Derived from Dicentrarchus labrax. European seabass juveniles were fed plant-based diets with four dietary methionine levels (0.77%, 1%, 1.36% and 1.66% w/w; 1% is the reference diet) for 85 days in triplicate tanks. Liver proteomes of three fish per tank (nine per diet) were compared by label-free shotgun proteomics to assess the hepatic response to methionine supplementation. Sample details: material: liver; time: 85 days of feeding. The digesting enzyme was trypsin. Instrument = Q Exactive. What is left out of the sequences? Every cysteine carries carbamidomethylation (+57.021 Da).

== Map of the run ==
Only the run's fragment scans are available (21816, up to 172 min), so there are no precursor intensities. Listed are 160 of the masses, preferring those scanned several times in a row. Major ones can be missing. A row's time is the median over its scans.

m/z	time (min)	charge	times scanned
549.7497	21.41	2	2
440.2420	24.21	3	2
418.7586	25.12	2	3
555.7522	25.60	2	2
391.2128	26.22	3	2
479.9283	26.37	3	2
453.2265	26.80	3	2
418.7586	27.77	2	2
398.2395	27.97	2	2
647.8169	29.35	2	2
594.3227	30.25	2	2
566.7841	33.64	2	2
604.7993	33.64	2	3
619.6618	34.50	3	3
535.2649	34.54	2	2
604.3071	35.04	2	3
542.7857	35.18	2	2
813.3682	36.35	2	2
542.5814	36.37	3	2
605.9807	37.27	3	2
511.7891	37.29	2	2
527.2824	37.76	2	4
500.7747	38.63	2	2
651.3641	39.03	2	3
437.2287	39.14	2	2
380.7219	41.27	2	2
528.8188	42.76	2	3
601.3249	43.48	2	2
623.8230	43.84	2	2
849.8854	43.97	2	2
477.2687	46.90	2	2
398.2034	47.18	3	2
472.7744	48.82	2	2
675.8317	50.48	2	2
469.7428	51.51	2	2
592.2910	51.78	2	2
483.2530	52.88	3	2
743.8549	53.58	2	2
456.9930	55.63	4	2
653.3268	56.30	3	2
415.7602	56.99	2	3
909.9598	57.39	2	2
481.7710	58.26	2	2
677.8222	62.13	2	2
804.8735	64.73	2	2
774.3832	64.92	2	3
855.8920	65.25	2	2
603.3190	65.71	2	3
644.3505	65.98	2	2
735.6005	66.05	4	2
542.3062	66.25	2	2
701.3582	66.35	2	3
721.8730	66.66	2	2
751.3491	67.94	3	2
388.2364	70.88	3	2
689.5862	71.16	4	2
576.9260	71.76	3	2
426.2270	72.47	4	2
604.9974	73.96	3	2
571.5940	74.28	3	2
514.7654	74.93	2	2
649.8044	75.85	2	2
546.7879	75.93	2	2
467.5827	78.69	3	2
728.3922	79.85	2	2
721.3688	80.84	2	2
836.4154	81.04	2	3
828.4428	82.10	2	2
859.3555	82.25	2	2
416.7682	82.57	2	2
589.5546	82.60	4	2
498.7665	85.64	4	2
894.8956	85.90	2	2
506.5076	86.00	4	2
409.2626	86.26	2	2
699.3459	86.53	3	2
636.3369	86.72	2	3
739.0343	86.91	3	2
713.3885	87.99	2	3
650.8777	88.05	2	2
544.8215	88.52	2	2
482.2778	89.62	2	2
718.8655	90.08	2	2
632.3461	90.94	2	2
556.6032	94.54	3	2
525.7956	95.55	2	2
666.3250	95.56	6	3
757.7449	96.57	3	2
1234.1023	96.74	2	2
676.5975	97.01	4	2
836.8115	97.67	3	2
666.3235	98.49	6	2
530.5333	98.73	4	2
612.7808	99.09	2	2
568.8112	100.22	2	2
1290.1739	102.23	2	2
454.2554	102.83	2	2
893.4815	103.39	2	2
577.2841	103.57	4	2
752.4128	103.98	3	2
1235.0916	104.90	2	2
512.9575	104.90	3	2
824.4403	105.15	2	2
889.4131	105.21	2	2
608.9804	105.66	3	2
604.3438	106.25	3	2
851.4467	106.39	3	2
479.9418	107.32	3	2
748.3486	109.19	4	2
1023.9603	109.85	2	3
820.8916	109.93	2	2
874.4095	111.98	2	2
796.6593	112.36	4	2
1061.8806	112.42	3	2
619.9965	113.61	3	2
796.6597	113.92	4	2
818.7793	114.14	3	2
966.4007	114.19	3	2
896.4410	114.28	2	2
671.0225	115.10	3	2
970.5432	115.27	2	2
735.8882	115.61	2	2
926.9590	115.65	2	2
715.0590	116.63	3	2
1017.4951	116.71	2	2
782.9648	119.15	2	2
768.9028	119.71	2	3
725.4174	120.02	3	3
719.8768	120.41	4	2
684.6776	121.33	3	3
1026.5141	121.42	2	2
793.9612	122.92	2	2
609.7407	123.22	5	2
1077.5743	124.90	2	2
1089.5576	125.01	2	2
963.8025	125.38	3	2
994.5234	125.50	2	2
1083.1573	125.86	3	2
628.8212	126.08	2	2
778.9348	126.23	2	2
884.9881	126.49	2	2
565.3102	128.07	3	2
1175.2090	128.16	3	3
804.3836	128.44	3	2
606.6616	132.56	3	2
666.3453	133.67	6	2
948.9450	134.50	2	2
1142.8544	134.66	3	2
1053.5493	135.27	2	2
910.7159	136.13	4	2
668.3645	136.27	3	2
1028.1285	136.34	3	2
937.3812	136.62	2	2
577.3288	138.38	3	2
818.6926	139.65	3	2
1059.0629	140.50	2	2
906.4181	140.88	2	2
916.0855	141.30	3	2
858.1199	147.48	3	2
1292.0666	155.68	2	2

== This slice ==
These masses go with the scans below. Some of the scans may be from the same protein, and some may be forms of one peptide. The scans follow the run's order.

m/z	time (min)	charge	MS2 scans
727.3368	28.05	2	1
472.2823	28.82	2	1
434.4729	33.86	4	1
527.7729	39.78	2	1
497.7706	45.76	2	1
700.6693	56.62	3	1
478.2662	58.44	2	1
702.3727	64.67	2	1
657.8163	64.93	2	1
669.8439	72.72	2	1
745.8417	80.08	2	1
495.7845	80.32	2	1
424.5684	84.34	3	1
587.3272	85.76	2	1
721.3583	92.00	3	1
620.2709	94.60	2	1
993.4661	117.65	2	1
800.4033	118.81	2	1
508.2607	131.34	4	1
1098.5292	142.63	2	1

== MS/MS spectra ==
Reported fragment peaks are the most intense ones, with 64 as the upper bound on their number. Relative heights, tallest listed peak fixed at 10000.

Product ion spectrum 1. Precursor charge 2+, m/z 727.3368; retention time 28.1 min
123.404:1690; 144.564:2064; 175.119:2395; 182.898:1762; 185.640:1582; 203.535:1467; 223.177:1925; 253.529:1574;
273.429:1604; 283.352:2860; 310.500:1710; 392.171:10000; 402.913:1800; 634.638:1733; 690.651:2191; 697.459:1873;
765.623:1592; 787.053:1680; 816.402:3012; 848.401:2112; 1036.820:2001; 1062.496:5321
Ranked matches:
#1 CTGYRPIVDGCR, very likely
Peak assignments: y1 +R (175.119) | y3 +GC (392.171) | y7 (816.402) | b7 (848.401) | b9 +VD (1062.496)

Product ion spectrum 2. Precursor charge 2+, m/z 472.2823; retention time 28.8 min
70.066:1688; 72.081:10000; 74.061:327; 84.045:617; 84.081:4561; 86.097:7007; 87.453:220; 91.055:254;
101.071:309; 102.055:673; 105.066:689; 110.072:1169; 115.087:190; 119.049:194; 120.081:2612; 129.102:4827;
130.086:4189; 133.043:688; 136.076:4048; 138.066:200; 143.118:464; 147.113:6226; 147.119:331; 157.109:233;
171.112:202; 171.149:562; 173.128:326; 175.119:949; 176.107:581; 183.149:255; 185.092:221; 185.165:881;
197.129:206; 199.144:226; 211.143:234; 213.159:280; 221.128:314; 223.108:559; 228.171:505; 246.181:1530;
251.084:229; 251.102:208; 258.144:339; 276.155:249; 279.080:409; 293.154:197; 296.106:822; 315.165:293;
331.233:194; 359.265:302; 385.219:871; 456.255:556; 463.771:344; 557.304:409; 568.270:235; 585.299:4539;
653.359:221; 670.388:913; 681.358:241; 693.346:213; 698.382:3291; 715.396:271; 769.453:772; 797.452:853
Ranked matches:
#1 RLDAELVK, near certain
Peak assignments: y1 +K (147.113) | y2 +V (246.181) | y3 +L (359.265) | b3 +RLD (385.219) | b4 +A (456.255) | b5 +E (585.299) | b5 2+ (293.154) | b6 +L (698.382) | b7 +V (797.452) | y1-H2O (129.102) | y1-NH3 (130.086) | y2-H2O (228.171) | b5-NH3 (568.270) | b6-NH3 (681.358) | a5 (557.304) | a6 (670.388) | a7 (769.453) | prec-NH3 2+ (463.771) | int. LV-CO (185.165) | int. LV (213.159) | Imm-V (72.081) | Imm-E-H2O (84.045) | Imm-K-NH3 (84.081) | Imm-L/I (86.097) | Imm-E (102.055)

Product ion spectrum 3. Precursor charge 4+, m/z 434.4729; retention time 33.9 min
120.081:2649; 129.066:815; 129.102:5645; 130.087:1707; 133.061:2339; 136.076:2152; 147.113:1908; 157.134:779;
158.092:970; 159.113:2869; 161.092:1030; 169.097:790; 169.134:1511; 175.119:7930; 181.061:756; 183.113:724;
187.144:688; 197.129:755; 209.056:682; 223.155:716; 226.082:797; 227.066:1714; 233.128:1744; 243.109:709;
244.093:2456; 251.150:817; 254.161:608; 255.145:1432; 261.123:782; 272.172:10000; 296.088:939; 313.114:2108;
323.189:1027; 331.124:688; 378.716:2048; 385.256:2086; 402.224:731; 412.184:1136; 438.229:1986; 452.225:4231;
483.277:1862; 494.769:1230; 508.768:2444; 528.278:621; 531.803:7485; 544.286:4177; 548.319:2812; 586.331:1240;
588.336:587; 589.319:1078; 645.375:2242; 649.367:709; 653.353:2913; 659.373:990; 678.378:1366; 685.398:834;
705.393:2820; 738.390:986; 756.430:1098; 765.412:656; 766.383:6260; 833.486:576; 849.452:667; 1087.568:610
Ranked matches:
#1 DQSVQDPVGRPIMHR, near certain
Peak assignments: y1 +R (175.119) | y5 (653.353) | y8 2+ +VGR (483.277) | y9 2+ +P (531.803) | y10 2+ +D (589.319) | b2 +DQ (244.093) | b3 +S (331.124) | y1-NH3 (158.092) | y7-NH3 (849.452) | b2-H2O (226.082) | b2-NH3 (227.066) | b3-H2O (313.114) | b4-H2O (412.184)

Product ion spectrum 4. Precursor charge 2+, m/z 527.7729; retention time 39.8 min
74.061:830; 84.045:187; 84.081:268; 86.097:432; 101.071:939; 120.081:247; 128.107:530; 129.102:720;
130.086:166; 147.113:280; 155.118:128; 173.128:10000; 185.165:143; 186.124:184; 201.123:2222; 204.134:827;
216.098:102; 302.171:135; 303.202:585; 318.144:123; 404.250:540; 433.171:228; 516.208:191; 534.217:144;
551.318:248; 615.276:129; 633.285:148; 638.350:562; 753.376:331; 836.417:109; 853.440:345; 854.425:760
Ranked matches:
#1 TVTQHANGAR, toss-up
Peak assignments: y7 (753.376) | y8 +T (854.425) | b2 +TV (201.123) | b3 +T (302.171) | y8-H2O (836.417) | a1 (74.061) | a2 (173.128) | Imm-Q-NH3 (84.045) | Imm-Q (101.071)
Probably mixed in: TVTNSFTVGK (2+, m/z 527.28): y1 (147.113) | y2 (204.134) | y3 (303.202) | y4 (404.250) | y5 (551.318) | y6 (638.350) | y8 (853.440)

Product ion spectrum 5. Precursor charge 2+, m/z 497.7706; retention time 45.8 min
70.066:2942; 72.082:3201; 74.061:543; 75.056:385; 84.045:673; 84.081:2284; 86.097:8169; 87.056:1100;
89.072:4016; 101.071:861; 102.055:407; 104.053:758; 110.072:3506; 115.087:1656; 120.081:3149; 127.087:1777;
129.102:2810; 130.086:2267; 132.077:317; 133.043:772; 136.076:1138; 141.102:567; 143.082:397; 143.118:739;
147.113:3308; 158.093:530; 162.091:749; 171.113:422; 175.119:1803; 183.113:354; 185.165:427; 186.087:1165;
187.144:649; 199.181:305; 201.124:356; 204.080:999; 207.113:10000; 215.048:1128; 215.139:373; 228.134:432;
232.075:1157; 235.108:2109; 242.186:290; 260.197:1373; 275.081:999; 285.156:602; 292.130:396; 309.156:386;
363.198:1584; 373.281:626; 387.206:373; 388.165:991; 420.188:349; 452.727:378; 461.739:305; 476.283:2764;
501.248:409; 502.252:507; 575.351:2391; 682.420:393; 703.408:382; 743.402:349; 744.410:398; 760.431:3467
Ranked matches:
#1 SFGQVISTR, near certain
Peak assignments: y1 +R (175.119) | y3 +ST (363.198) | y4 +I (476.283) | y5 +V (575.351) | y6 +Q (703.408) | y7 +G (760.431) | b2 +SF (235.108) | b3 +G (292.130) | b4 +Q (420.188) | y1-NH3 (158.093) | y7-NH3 (743.402) | b5-H2O (501.248) | a2 (207.113) | int. IS-H2O (183.113) | int. GQ (186.087) | int. IS (201.124) | int. QV (228.134) | int. GQV (285.156) | Imm-V (72.082) | Imm-T (74.061) | Imm-Q-NH3 (84.045) | Imm-L/I (86.097) | Imm-Q (101.071) | Imm-F (120.081)

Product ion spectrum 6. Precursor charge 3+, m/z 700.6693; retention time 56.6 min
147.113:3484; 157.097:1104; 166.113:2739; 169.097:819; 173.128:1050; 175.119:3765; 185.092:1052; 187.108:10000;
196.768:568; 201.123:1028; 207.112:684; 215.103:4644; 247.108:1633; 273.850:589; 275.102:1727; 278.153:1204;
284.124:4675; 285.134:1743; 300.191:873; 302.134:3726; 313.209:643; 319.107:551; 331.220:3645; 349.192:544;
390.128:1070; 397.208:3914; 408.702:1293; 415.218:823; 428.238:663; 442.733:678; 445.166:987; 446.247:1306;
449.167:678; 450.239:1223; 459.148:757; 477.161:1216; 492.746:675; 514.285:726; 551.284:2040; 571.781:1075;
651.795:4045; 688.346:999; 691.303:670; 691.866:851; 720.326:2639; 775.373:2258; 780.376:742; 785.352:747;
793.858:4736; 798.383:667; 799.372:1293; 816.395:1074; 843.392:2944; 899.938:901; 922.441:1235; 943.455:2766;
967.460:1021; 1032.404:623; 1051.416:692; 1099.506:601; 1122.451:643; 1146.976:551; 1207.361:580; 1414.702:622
Ranked matches: no reliable match

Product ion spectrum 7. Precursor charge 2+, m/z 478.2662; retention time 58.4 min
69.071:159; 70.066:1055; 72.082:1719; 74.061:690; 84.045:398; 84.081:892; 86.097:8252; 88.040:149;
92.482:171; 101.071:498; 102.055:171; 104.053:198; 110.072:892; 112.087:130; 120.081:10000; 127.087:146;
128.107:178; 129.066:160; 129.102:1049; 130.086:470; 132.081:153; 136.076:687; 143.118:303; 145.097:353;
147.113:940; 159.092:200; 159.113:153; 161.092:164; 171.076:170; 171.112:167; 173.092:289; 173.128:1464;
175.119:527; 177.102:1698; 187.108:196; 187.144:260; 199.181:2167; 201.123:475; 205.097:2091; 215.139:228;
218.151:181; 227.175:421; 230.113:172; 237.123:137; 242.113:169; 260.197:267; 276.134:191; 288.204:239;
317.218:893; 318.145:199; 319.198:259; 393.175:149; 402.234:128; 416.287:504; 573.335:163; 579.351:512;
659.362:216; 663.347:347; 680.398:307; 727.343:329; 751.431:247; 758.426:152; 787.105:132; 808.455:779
Ranked matches:
#1 FGATYVGLK, near certain
Peak assignments: y1 +K (147.113) | y2 +L (260.197) | y3 +G (317.218) | y4 +V (416.287) | y5 +Y (579.351) | y6 +T (680.398) | y7 +A (751.431) | y8 +G (808.455) | b2 +FG (205.097) | b3 +A (276.134) | y1-H2O (129.102) | y1-NH3 (130.086) | a2 (177.102) | int. GA-CO (101.071) | int. GA (129.066) | int. GL-CO (143.118) | int. AT-CO (145.097) | int. GL (171.112) | int. AT (173.092) | int. GAT (230.113) | int. GATY (393.175) | Imm-V (72.082) | Imm-T (74.061) | Imm-K-NH3 (84.081) | Imm-L/I (86.097) | Imm-F (120.081) | Imm-Y (136.076)

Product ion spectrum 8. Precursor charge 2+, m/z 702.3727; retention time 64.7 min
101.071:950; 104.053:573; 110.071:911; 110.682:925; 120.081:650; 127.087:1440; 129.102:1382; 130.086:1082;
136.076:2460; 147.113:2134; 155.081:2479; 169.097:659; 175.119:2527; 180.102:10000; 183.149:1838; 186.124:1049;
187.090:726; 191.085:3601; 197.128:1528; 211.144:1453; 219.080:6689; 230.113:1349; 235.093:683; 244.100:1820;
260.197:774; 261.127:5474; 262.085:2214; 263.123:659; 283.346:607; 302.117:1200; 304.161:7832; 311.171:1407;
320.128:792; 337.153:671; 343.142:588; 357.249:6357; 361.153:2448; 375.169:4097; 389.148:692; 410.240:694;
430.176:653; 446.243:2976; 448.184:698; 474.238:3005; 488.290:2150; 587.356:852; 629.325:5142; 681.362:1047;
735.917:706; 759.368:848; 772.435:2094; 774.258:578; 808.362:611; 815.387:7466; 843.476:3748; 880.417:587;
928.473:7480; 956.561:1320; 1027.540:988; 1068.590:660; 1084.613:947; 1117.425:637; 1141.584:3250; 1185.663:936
Ranked matches:
#1 M(+15.99)ATQLAGQVMPIK, near certain
Peak assignments: y1 +K (147.113) | y2 +I (260.197) | y3 +P (357.249) | y4 +M (488.290) | y5 +V (587.356) | y7 +GQ (772.435) | y8 +A (843.476) | y9 +L (956.561) | y10 +Q (1084.613) | y11 +T (1185.663) | b2 +M(+15.99)A (219.080) | b3 +T (320.128) | b4 +Q (448.184) | y1-H2O (129.102) | y1-NH3 (130.086) | b2-CH4SO (155.081) | b3-H2O (302.117) | b4-H2O (430.176) | a2 (191.085) | Imm-Q (101.071) | Imm-M (104.053)
Probably mixed in: IM(+15.99)NVIGEPIDER (2+, m/z 701.35): y1 (175.119) | b2 (261.127) | y2 (304.161) | b3 (375.169) | b4 (474.238) | y5 (629.325) | y7 (815.387) | y8 (928.473) | y9 (1027.540) | y10 (1141.584)

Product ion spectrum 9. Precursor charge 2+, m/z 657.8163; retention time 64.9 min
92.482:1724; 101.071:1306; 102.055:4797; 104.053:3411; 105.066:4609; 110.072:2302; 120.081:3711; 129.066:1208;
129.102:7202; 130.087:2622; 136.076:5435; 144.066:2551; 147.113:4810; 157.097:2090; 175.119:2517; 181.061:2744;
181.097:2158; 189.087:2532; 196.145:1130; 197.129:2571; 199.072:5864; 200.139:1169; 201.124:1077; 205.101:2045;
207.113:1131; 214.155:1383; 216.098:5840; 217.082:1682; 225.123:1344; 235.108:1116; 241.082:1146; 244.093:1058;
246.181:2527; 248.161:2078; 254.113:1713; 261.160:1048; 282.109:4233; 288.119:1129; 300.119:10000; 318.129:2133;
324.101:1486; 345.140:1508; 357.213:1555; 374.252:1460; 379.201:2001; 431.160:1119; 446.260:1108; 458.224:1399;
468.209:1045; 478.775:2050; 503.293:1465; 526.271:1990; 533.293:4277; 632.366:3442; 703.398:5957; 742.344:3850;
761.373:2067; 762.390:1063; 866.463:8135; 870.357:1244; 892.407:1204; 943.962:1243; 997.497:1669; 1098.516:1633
Ranked matches:
#1 DTTMYAVSAEVK, near certain
Peak assignments: y1 +K (147.113) | y2 +V (246.181) | y4 +AE (446.260) | y5 +S (533.293) | y6 +V (632.366) | y7 +A (703.398) | y8 +Y (866.463) | y9 +M (997.497) | b2 +DT (217.082) | b3 +T (318.129) | y1-H2O (129.102) | y1-NH3 (130.087) | y3-H2O (357.213) | b2-H2O (199.072) | b3-H2O (300.119) | b4-H2O (431.160) | a2 (189.087) | int. YA-CO (207.113) | int. YA (235.108) | int. SAE (288.119) | Imm-E (102.055) | Imm-M (104.053) | Imm-Y (136.076)

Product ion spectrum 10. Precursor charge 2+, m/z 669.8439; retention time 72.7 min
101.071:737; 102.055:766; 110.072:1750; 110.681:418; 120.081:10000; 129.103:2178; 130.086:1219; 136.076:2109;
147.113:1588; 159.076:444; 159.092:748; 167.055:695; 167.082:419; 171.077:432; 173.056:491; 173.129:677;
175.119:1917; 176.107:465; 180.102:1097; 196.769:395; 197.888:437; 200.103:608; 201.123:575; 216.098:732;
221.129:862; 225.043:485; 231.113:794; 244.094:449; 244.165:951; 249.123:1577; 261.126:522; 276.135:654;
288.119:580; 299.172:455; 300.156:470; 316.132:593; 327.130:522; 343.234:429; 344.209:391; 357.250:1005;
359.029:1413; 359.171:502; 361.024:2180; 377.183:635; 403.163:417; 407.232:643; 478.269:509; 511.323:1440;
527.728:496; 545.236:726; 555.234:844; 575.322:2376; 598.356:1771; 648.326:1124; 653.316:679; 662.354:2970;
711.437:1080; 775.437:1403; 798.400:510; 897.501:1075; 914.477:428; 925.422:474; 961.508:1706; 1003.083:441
Ranked matches: not identified

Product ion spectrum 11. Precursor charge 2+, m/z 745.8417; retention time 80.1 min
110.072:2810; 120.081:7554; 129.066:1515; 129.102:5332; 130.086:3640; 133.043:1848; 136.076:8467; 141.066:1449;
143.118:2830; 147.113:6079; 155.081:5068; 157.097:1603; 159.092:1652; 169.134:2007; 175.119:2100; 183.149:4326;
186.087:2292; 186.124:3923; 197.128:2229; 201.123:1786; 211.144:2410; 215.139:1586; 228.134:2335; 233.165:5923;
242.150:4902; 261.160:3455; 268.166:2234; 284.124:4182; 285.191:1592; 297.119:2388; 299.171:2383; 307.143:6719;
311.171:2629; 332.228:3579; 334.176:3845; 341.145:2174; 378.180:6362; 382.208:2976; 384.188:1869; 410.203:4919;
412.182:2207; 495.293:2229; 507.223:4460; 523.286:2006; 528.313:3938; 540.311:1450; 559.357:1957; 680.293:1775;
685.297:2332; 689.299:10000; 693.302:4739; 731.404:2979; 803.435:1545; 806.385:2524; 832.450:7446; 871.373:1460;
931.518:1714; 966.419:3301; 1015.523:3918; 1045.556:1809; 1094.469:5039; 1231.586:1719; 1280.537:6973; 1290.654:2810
Ranked matches:
#1 LPGEGACLWEACK, near certain
Peak assignments: y1 +K (147.113) | y2 +C (307.143) | y3 +A (378.180) | y4 +E (507.223) | y5 +W (693.302) | y6 +L (806.385) | y7 +C (966.419) | y9 +GA (1094.469) | y11 +GE (1280.537) | y12 2+ +P (689.299) | b2 +LP (211.144) | b3 +G (268.166) | b7 (685.297) | y1-H2O (129.102) | y1-NH3 (130.086) | y12-H2O 2+ (680.293) | a2 (183.149) | int. PGE (284.124) | int. PGEG (341.145) | int. PGEGA (412.182) | Imm-C(cam) (133.043) | Imm-W (159.092)

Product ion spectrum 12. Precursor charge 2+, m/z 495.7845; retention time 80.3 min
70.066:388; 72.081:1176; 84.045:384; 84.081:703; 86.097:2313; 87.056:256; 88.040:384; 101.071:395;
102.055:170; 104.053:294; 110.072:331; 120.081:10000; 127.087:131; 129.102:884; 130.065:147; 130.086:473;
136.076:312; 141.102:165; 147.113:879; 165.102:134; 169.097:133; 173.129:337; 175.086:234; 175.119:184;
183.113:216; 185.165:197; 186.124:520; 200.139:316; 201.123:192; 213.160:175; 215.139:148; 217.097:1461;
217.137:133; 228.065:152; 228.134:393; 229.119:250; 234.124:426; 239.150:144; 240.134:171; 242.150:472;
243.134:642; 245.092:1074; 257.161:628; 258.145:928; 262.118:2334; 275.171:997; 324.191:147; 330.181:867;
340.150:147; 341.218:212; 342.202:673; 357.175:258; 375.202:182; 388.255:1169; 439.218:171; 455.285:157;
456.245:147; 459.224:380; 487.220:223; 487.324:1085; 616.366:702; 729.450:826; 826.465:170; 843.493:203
Ranked matches:
#1 FNLEVLQK, near certain
Peak assignments: y1 +K (147.113) | y2 +Q (275.171) | y3 +L (388.255) | y4 +V (487.324) | y5 +E (616.366) | y6 +L (729.450) | y7 +N (843.493) | b2 +FN (262.118) | b3 +L (375.202) | y1-H2O (129.102) | y1-NH3 (130.086) | y2-H2O (257.161) | y2-NH3 (258.145) | y7-NH3 (826.465) | b2-NH3 (245.092) | b4-NH3 (487.220) | a2 (234.124) | int. VL-CO (185.165) | int. NL-CO (200.139) | int. EV-CO (201.123) | int. VL (213.160) | int. LE-CO (215.139) | int. NL (228.134) | int. EV (229.119) | int. LQ (242.150) | int. LE (243.134) | int. LEV-H2O (324.191) | int. VLQ (341.218) | int. LEV (342.202) | int. NLE (357.175) | int. LEVL (455.285) | int. NLEV (456.245) | Imm-V (72.081) | Imm-E-H2O (84.045) | Imm-K-NH3 (84.081) | Imm-L/I (86.097) | Imm-N (87.056) | Imm-Q (101.071) | Imm-E (102.055) | Imm-F (120.081)

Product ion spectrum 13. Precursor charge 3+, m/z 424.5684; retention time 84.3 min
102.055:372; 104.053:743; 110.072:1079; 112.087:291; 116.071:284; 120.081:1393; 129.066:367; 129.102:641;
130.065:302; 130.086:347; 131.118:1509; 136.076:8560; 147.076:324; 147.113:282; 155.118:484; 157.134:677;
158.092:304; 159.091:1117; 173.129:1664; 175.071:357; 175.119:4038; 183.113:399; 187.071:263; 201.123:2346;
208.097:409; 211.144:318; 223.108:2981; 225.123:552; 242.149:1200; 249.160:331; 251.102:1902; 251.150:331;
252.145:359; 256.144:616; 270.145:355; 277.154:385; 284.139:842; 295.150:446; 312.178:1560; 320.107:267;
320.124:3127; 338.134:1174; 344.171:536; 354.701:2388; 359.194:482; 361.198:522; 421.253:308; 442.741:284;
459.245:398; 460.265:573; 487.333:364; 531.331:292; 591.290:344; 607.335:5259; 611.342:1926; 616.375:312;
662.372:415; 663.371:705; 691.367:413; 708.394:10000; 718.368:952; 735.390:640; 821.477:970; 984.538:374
Ranked matches:
#1 ISSYLPWIHR, near certain
Peak assignments: y1 +R (175.119) | y2 +H (312.178) | y4 +WI (611.342) | y5 +P (708.394) | y5 2+ (354.701) | y6 +L (821.477) | y7 +Y (984.538) | b2 +IS (201.123) | y1-NH3 (158.092) | y2-NH3 (295.150) | y5-NH3 (691.367) | b2-H2O (183.113) | b3-H2O (270.145) | a2 (173.129) | int. SS-CO (147.076) | int. SS (175.071) | int. LP (211.144) | int. SY-CO (223.108) | int. YL-CO (249.160) | int. SY (251.102) | int. IH (251.150) | int. PW-CO (256.144) | int. YL (277.154) | int. PW (284.139) | int. SSY-H2O (320.124) | int. SSY (338.134) | Imm-H (110.072) | Imm-R-NH3 (112.087) | Imm-Y (136.076) | Imm-W (159.091)

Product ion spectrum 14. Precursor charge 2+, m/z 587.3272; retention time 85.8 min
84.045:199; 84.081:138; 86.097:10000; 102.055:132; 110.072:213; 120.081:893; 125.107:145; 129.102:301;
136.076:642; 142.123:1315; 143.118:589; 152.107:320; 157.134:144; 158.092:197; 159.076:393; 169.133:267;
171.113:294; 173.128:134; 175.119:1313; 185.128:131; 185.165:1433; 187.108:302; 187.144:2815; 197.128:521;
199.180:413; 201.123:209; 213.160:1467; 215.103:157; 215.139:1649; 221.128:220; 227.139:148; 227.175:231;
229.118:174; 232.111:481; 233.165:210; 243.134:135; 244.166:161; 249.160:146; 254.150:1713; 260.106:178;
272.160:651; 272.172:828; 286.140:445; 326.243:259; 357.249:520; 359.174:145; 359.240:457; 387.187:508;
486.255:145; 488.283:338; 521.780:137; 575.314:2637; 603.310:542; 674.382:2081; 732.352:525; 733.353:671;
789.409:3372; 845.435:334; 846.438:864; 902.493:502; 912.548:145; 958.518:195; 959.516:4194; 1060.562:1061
Ranked matches:
#1 ITGLDVSEALR, near certain
Peak assignments: y1 +R (175.119) | y3 +AL (359.240) | y4 +E (488.283) | y5 +S (575.314) | y6 +V (674.382) | y7 +D (789.409) | y8 +L (902.493) | y9 +G (959.516) | y10 +T (1060.562) | b2 +IT (215.139) | b3 +G (272.160) | y1-NH3 (158.092) | y10-H2O 2+ (521.780) | b2-H2O (197.128) | b3-H2O (254.150) | a2 (187.144) | a3 (244.166) | int. GL-CO (143.118) | int. AL-CO (157.134) | int. TG (159.076) | int. GL (171.113) | int. AL (185.128) | int. VS (187.108) | int. LD-CO (201.123) | int. DV (215.103) | int. LD (229.118) | int. GLD (286.140) | int. TGLD (387.187) | Imm-E-H2O (84.045) | Imm-L/I (86.097) | Imm-E (102.055)

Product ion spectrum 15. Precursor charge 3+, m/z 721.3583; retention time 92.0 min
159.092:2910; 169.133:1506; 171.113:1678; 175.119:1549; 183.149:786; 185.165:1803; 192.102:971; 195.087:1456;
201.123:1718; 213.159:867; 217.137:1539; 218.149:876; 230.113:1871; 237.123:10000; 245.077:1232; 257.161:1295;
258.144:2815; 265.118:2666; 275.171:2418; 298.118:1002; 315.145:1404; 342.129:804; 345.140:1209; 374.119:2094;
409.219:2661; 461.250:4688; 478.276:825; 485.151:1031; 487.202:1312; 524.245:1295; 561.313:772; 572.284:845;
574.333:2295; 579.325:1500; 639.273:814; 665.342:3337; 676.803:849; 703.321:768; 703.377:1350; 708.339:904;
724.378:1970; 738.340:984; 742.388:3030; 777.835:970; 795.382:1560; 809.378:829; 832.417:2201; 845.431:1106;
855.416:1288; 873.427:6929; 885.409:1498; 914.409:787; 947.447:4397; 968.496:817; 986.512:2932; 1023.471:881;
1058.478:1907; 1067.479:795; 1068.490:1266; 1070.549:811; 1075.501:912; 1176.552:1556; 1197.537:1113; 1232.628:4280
Ranked matches:
#1 AVIGHTYMLTQDEELWQK, near certain
Peak assignments: y2 +QK (275.171) | y3 +W (461.250) | y4 +L (574.333) | y5 +E (703.377) | y6 +E (832.417) | y7 +D (947.447) | y8 +Q (1075.501) | y9 +T (1176.552) | b2 +AV (171.113) | b5 +IGH (478.276) | b6 +T (579.325) | b7 +Y (742.388) | b8 +M (873.427) | b9 +L (986.512) | y2-H2O (257.161) | y2-NH3 (258.144) | y8-NH3 (1058.478) | b6-H2O (561.313) | b7-H2O (724.378) | b8-H2O (855.416) | b9-H2O (968.496) | a8 (845.431) | int. VI-CO (185.165) | int. GH (195.087) | int. VI (213.159) | int. TQ (230.113) | int. TY-CO (237.123) | int. DE (245.077) | int. TY (265.118) | int. WQ (315.145) | int. TQD (345.140) | int. DEE (374.119) | int. IGHT (409.219) | int. DEEL (487.202) | Imm-W (159.092)

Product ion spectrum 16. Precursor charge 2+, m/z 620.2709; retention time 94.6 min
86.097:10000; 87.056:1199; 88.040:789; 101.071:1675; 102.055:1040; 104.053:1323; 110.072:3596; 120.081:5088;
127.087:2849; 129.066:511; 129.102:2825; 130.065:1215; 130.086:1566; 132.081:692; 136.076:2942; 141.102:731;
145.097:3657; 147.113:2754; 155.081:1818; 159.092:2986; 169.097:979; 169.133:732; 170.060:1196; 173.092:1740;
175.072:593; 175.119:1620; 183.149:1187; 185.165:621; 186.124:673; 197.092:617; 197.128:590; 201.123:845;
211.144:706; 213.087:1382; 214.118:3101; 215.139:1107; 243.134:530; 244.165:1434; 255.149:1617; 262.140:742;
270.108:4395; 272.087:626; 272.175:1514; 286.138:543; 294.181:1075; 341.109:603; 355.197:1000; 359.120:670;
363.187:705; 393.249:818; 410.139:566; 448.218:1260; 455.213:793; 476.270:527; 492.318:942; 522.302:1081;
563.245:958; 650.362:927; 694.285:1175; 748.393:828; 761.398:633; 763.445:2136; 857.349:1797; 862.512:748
Ranked matches:
#1 GPDLYMDWDK, near certain
Peak assignments: y1 +K (147.113) | y2 +D (262.140) | y3 +W (448.218) | y4 +D (563.245) | y5 +M (694.285) | y6 +Y (857.349) | b2 +GP (155.081) | b3 +D (270.108) | y1-H2O (129.102) | y1-NH3 (130.086) | a2 (127.087) | int. YMD (410.139) | Imm-L/I (86.097) | Imm-D (88.040) | Imm-M (104.053) | Imm-Y (136.076) | Imm-W (159.092)

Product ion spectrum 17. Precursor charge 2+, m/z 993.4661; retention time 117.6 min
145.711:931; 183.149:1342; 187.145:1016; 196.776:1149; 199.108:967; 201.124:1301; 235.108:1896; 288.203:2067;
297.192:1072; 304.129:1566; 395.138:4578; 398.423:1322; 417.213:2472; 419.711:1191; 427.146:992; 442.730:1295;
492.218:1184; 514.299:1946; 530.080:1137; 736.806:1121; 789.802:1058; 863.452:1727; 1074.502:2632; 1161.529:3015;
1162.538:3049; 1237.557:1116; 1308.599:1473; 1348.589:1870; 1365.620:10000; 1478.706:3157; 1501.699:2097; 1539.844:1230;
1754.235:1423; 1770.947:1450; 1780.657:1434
Ranked matches:
#1 SFCLLGFSGNQTCPELR, near certain
Peak assignments: y2 +LR (288.203) | y4 +PE (514.299) | y9 (1074.502) | y10 +S (1161.529) | y11 +F (1308.599) | y12 +G (1365.620) | y13 +L (1478.706) | b2 +SF (235.108) | b3 +C (395.138) | y12-NH3 (1348.589) | y10 M+1 (1162.538)

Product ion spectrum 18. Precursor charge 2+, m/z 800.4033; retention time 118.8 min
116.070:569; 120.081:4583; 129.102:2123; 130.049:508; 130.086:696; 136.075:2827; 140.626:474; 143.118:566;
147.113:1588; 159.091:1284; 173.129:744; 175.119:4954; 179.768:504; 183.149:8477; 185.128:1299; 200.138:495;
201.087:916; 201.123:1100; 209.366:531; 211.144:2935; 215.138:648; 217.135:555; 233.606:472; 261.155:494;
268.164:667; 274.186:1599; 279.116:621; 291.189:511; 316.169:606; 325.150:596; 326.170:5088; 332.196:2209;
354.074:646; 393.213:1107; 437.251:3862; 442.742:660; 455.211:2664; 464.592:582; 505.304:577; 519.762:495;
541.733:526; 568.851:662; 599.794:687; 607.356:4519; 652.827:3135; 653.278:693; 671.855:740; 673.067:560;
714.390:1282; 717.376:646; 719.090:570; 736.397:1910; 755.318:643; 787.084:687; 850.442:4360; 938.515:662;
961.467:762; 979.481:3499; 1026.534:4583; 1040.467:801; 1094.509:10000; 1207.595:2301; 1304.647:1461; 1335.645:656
Ranked matches:
#1 (-17.03)-QAIPLDENEGIYVR, near certain
Peak assignments: y1 +R (175.119) | y2 +V (274.186) | y3 +Y (437.251) | y5 +GI (607.356) | y6 +E (736.397) | y7 +N (850.442) | y8 +E (979.481) | y9 +D (1094.509) | y10 +L (1207.595) | y11 +P (1304.647) | y11 2+ (652.827) | b4 (393.213) | y8-H2O (961.467) | a3 (268.164) | int. IP-CO (183.149) | int. AI (185.128) | int. IP (211.144) | int. PLD (326.170) | int. PLDE (455.211) | Imm-Y (136.075)

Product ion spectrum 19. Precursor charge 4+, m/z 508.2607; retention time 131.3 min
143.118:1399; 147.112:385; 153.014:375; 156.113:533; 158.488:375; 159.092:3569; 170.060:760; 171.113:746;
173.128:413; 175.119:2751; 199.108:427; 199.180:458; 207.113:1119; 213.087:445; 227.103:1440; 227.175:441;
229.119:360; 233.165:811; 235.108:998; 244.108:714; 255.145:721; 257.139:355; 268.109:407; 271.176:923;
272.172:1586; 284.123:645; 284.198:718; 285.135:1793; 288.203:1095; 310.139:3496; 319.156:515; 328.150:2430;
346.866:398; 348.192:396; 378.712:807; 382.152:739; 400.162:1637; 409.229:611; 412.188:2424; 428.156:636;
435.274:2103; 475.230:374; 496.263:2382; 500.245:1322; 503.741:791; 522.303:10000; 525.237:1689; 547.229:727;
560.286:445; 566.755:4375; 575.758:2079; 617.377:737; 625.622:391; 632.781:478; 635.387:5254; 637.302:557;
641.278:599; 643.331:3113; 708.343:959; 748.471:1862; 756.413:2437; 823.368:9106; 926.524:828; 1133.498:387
Ranked matches:
#1 VREDHADPETMLLSFLR selected as M+1, near certain
Peak assignments: y1 +R (175.119) | y2 +L (288.203) | y3 +F (435.274) | y4 +S (522.303) | y5 +L (635.387) | y6 +L (748.471) | b4 (500.245) | b5 +H (637.302) | b5 2+ (319.156) | b6 +A (708.343) | b7 +D (823.368) | b7 2+ (412.188) | b9 2+ +PE (525.237) | b10 2+ +T (575.758) | b11 2+ +M (641.278) | y2-NH3 (271.176) | y5-H2O (617.377) | b10-H2O 2+ (566.755) | int. PE-CO (199.108) | int. LL-CO (199.180) | int. SF-CO (207.113) | int. DP (213.087) | int. PE (227.103) | int. LL (227.175) | int. SF (235.108) | int. ADP (284.123) | int. PET-H2O (310.139) | int. PET (328.150) | int. LSF (348.192)

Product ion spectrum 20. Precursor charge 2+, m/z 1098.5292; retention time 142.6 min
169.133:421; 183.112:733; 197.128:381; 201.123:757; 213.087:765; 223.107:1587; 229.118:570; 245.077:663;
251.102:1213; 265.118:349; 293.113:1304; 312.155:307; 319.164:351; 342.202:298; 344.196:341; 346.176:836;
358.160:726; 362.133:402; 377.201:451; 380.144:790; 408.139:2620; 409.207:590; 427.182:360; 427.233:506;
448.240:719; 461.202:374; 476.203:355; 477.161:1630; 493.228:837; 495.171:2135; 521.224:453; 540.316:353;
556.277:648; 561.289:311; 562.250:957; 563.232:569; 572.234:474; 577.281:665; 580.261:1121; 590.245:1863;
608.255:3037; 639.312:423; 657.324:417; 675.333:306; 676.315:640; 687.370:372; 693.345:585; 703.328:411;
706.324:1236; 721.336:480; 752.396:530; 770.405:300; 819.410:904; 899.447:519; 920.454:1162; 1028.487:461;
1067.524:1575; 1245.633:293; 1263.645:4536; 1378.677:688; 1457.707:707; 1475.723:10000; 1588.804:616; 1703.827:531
Ranked matches:
#1 ISYEDLPDPVFTIEEATEK, near certain
Peak assignments: y3 +TEK (377.201) | y4 +A (448.240) | y5 +E (577.281) | y6 +E (706.324) | y7 +I (819.410) | y8 +T (920.454) | y9 +F (1067.524) | y11 +PV (1263.645) | y12 +D (1378.677) | y13 +P (1475.723) | y14 +L (1588.804) | y15 +D (1703.827) | b2 +IS (201.123) | b4 +YE (493.228) | b5 +D (608.255) | b6 +L (721.336) | y11-H2O (1245.633) | y13-H2O (1457.707) | b2-H2O (183.112) | b3-H2O (346.176) | b5-H2O (590.245) | b6-H2O (703.328) | a5 (580.261) | a6 (693.345) | int. PV-CO (169.133) | int. PV (197.128) | int. PD (213.087) | int. SY-CO (223.107) | int. DL (229.118) | int. ED (245.077) | int. SY (251.102) | int. YE-CO (265.118) | int. YE (293.113) | int. DPV (312.155) | int. PVF (344.196) | int. EDL (358.160) | int. SYE-H2O (362.133) | int. SYE (380.144) | int. YED (408.139) | int. PDPV (409.207) | int. SYED (495.171) | int. YEDL (521.224) | int. PDPVF (556.277) | int. PDPVFT (657.324) | int. PVFTIE (687.370)

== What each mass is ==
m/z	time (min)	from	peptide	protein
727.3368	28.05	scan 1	CTGYRPIVDGCR	Xanthine dehydrogenase/oxidase (A0A8C4IQP1)
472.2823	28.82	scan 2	RLDAELVK	mvk
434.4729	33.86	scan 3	DQSVQDPVGRPIMHR	Xanthine dehydrogenase/oxidase (A0A8C4IQP1)
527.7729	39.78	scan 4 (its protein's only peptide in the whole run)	TVTQHANGAR (uncertain)	nrxn2a, if the peptide is right (rests on one peptide)
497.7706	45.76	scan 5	SFGQVISTR	RNA binding motif, single stranded interacting protein 2a (A0A8C4ERT1)
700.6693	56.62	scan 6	no label	-
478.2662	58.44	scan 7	FGATYVGLK	tomm40l
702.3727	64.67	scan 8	M(+15.99)ATQLAGQVMPIK	rpl13
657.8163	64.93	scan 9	DTTMYAVSAEVK	Mitochondrial-processing peptidase subunit alpha (A0A8P4GHV4)
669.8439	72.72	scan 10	no label	-
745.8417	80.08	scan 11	LPGEGACLWEACK	pfas
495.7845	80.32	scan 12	FNLEVLQK	Xanthine dehydrogenase/oxidase (A0A8C4IQP1)
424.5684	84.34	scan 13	ISSYLPWIHR	Haptoglobin (A0A1Z1ED57)
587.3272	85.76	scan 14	ITGLDVSEALR	Xanthine dehydrogenase/oxidase (A0A8C4IQP1)
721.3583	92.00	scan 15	AVIGHTYMLTQDEELWQK	mvp
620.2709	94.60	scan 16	GPDLYMDWDK	Xanthine dehydrogenase/oxidase (A0A8C4IQP1)
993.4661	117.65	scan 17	SFCLLGFSGNQTCPELR	Cytochrome P450, family 20, subfamily A, polypeptide 1 (A0A8C4DV92)
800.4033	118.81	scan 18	(-17.03)-QAIPLDENEGIYVR	mvp
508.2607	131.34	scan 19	VREDHADPETMLLSFLR selected as M+1	Xanthine dehydrogenase/oxidase (A0A8C4IQP1)
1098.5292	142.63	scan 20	ISYEDLPDPVFTIEEATEK	Xanthine dehydrogenase/oxidase (A0A8C4IQP1)

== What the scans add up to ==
- Scans 1, 3, 12, 14, 16, 19 and 20: 7 peptides of Xanthine dehydrogenase/oxidase (A0A8C4IQP1). These scans cover residues 19-35, 154-165, 525-532, 574-588, 625-635, 696-714 and 1145-1154 of its 1339 residues.
- Scans 15 and 18: 2 peptides of Major vault protein (mvp, A0A8C4DMN4). These scans cover residues 413-426 and 435-452 of its 883 residues.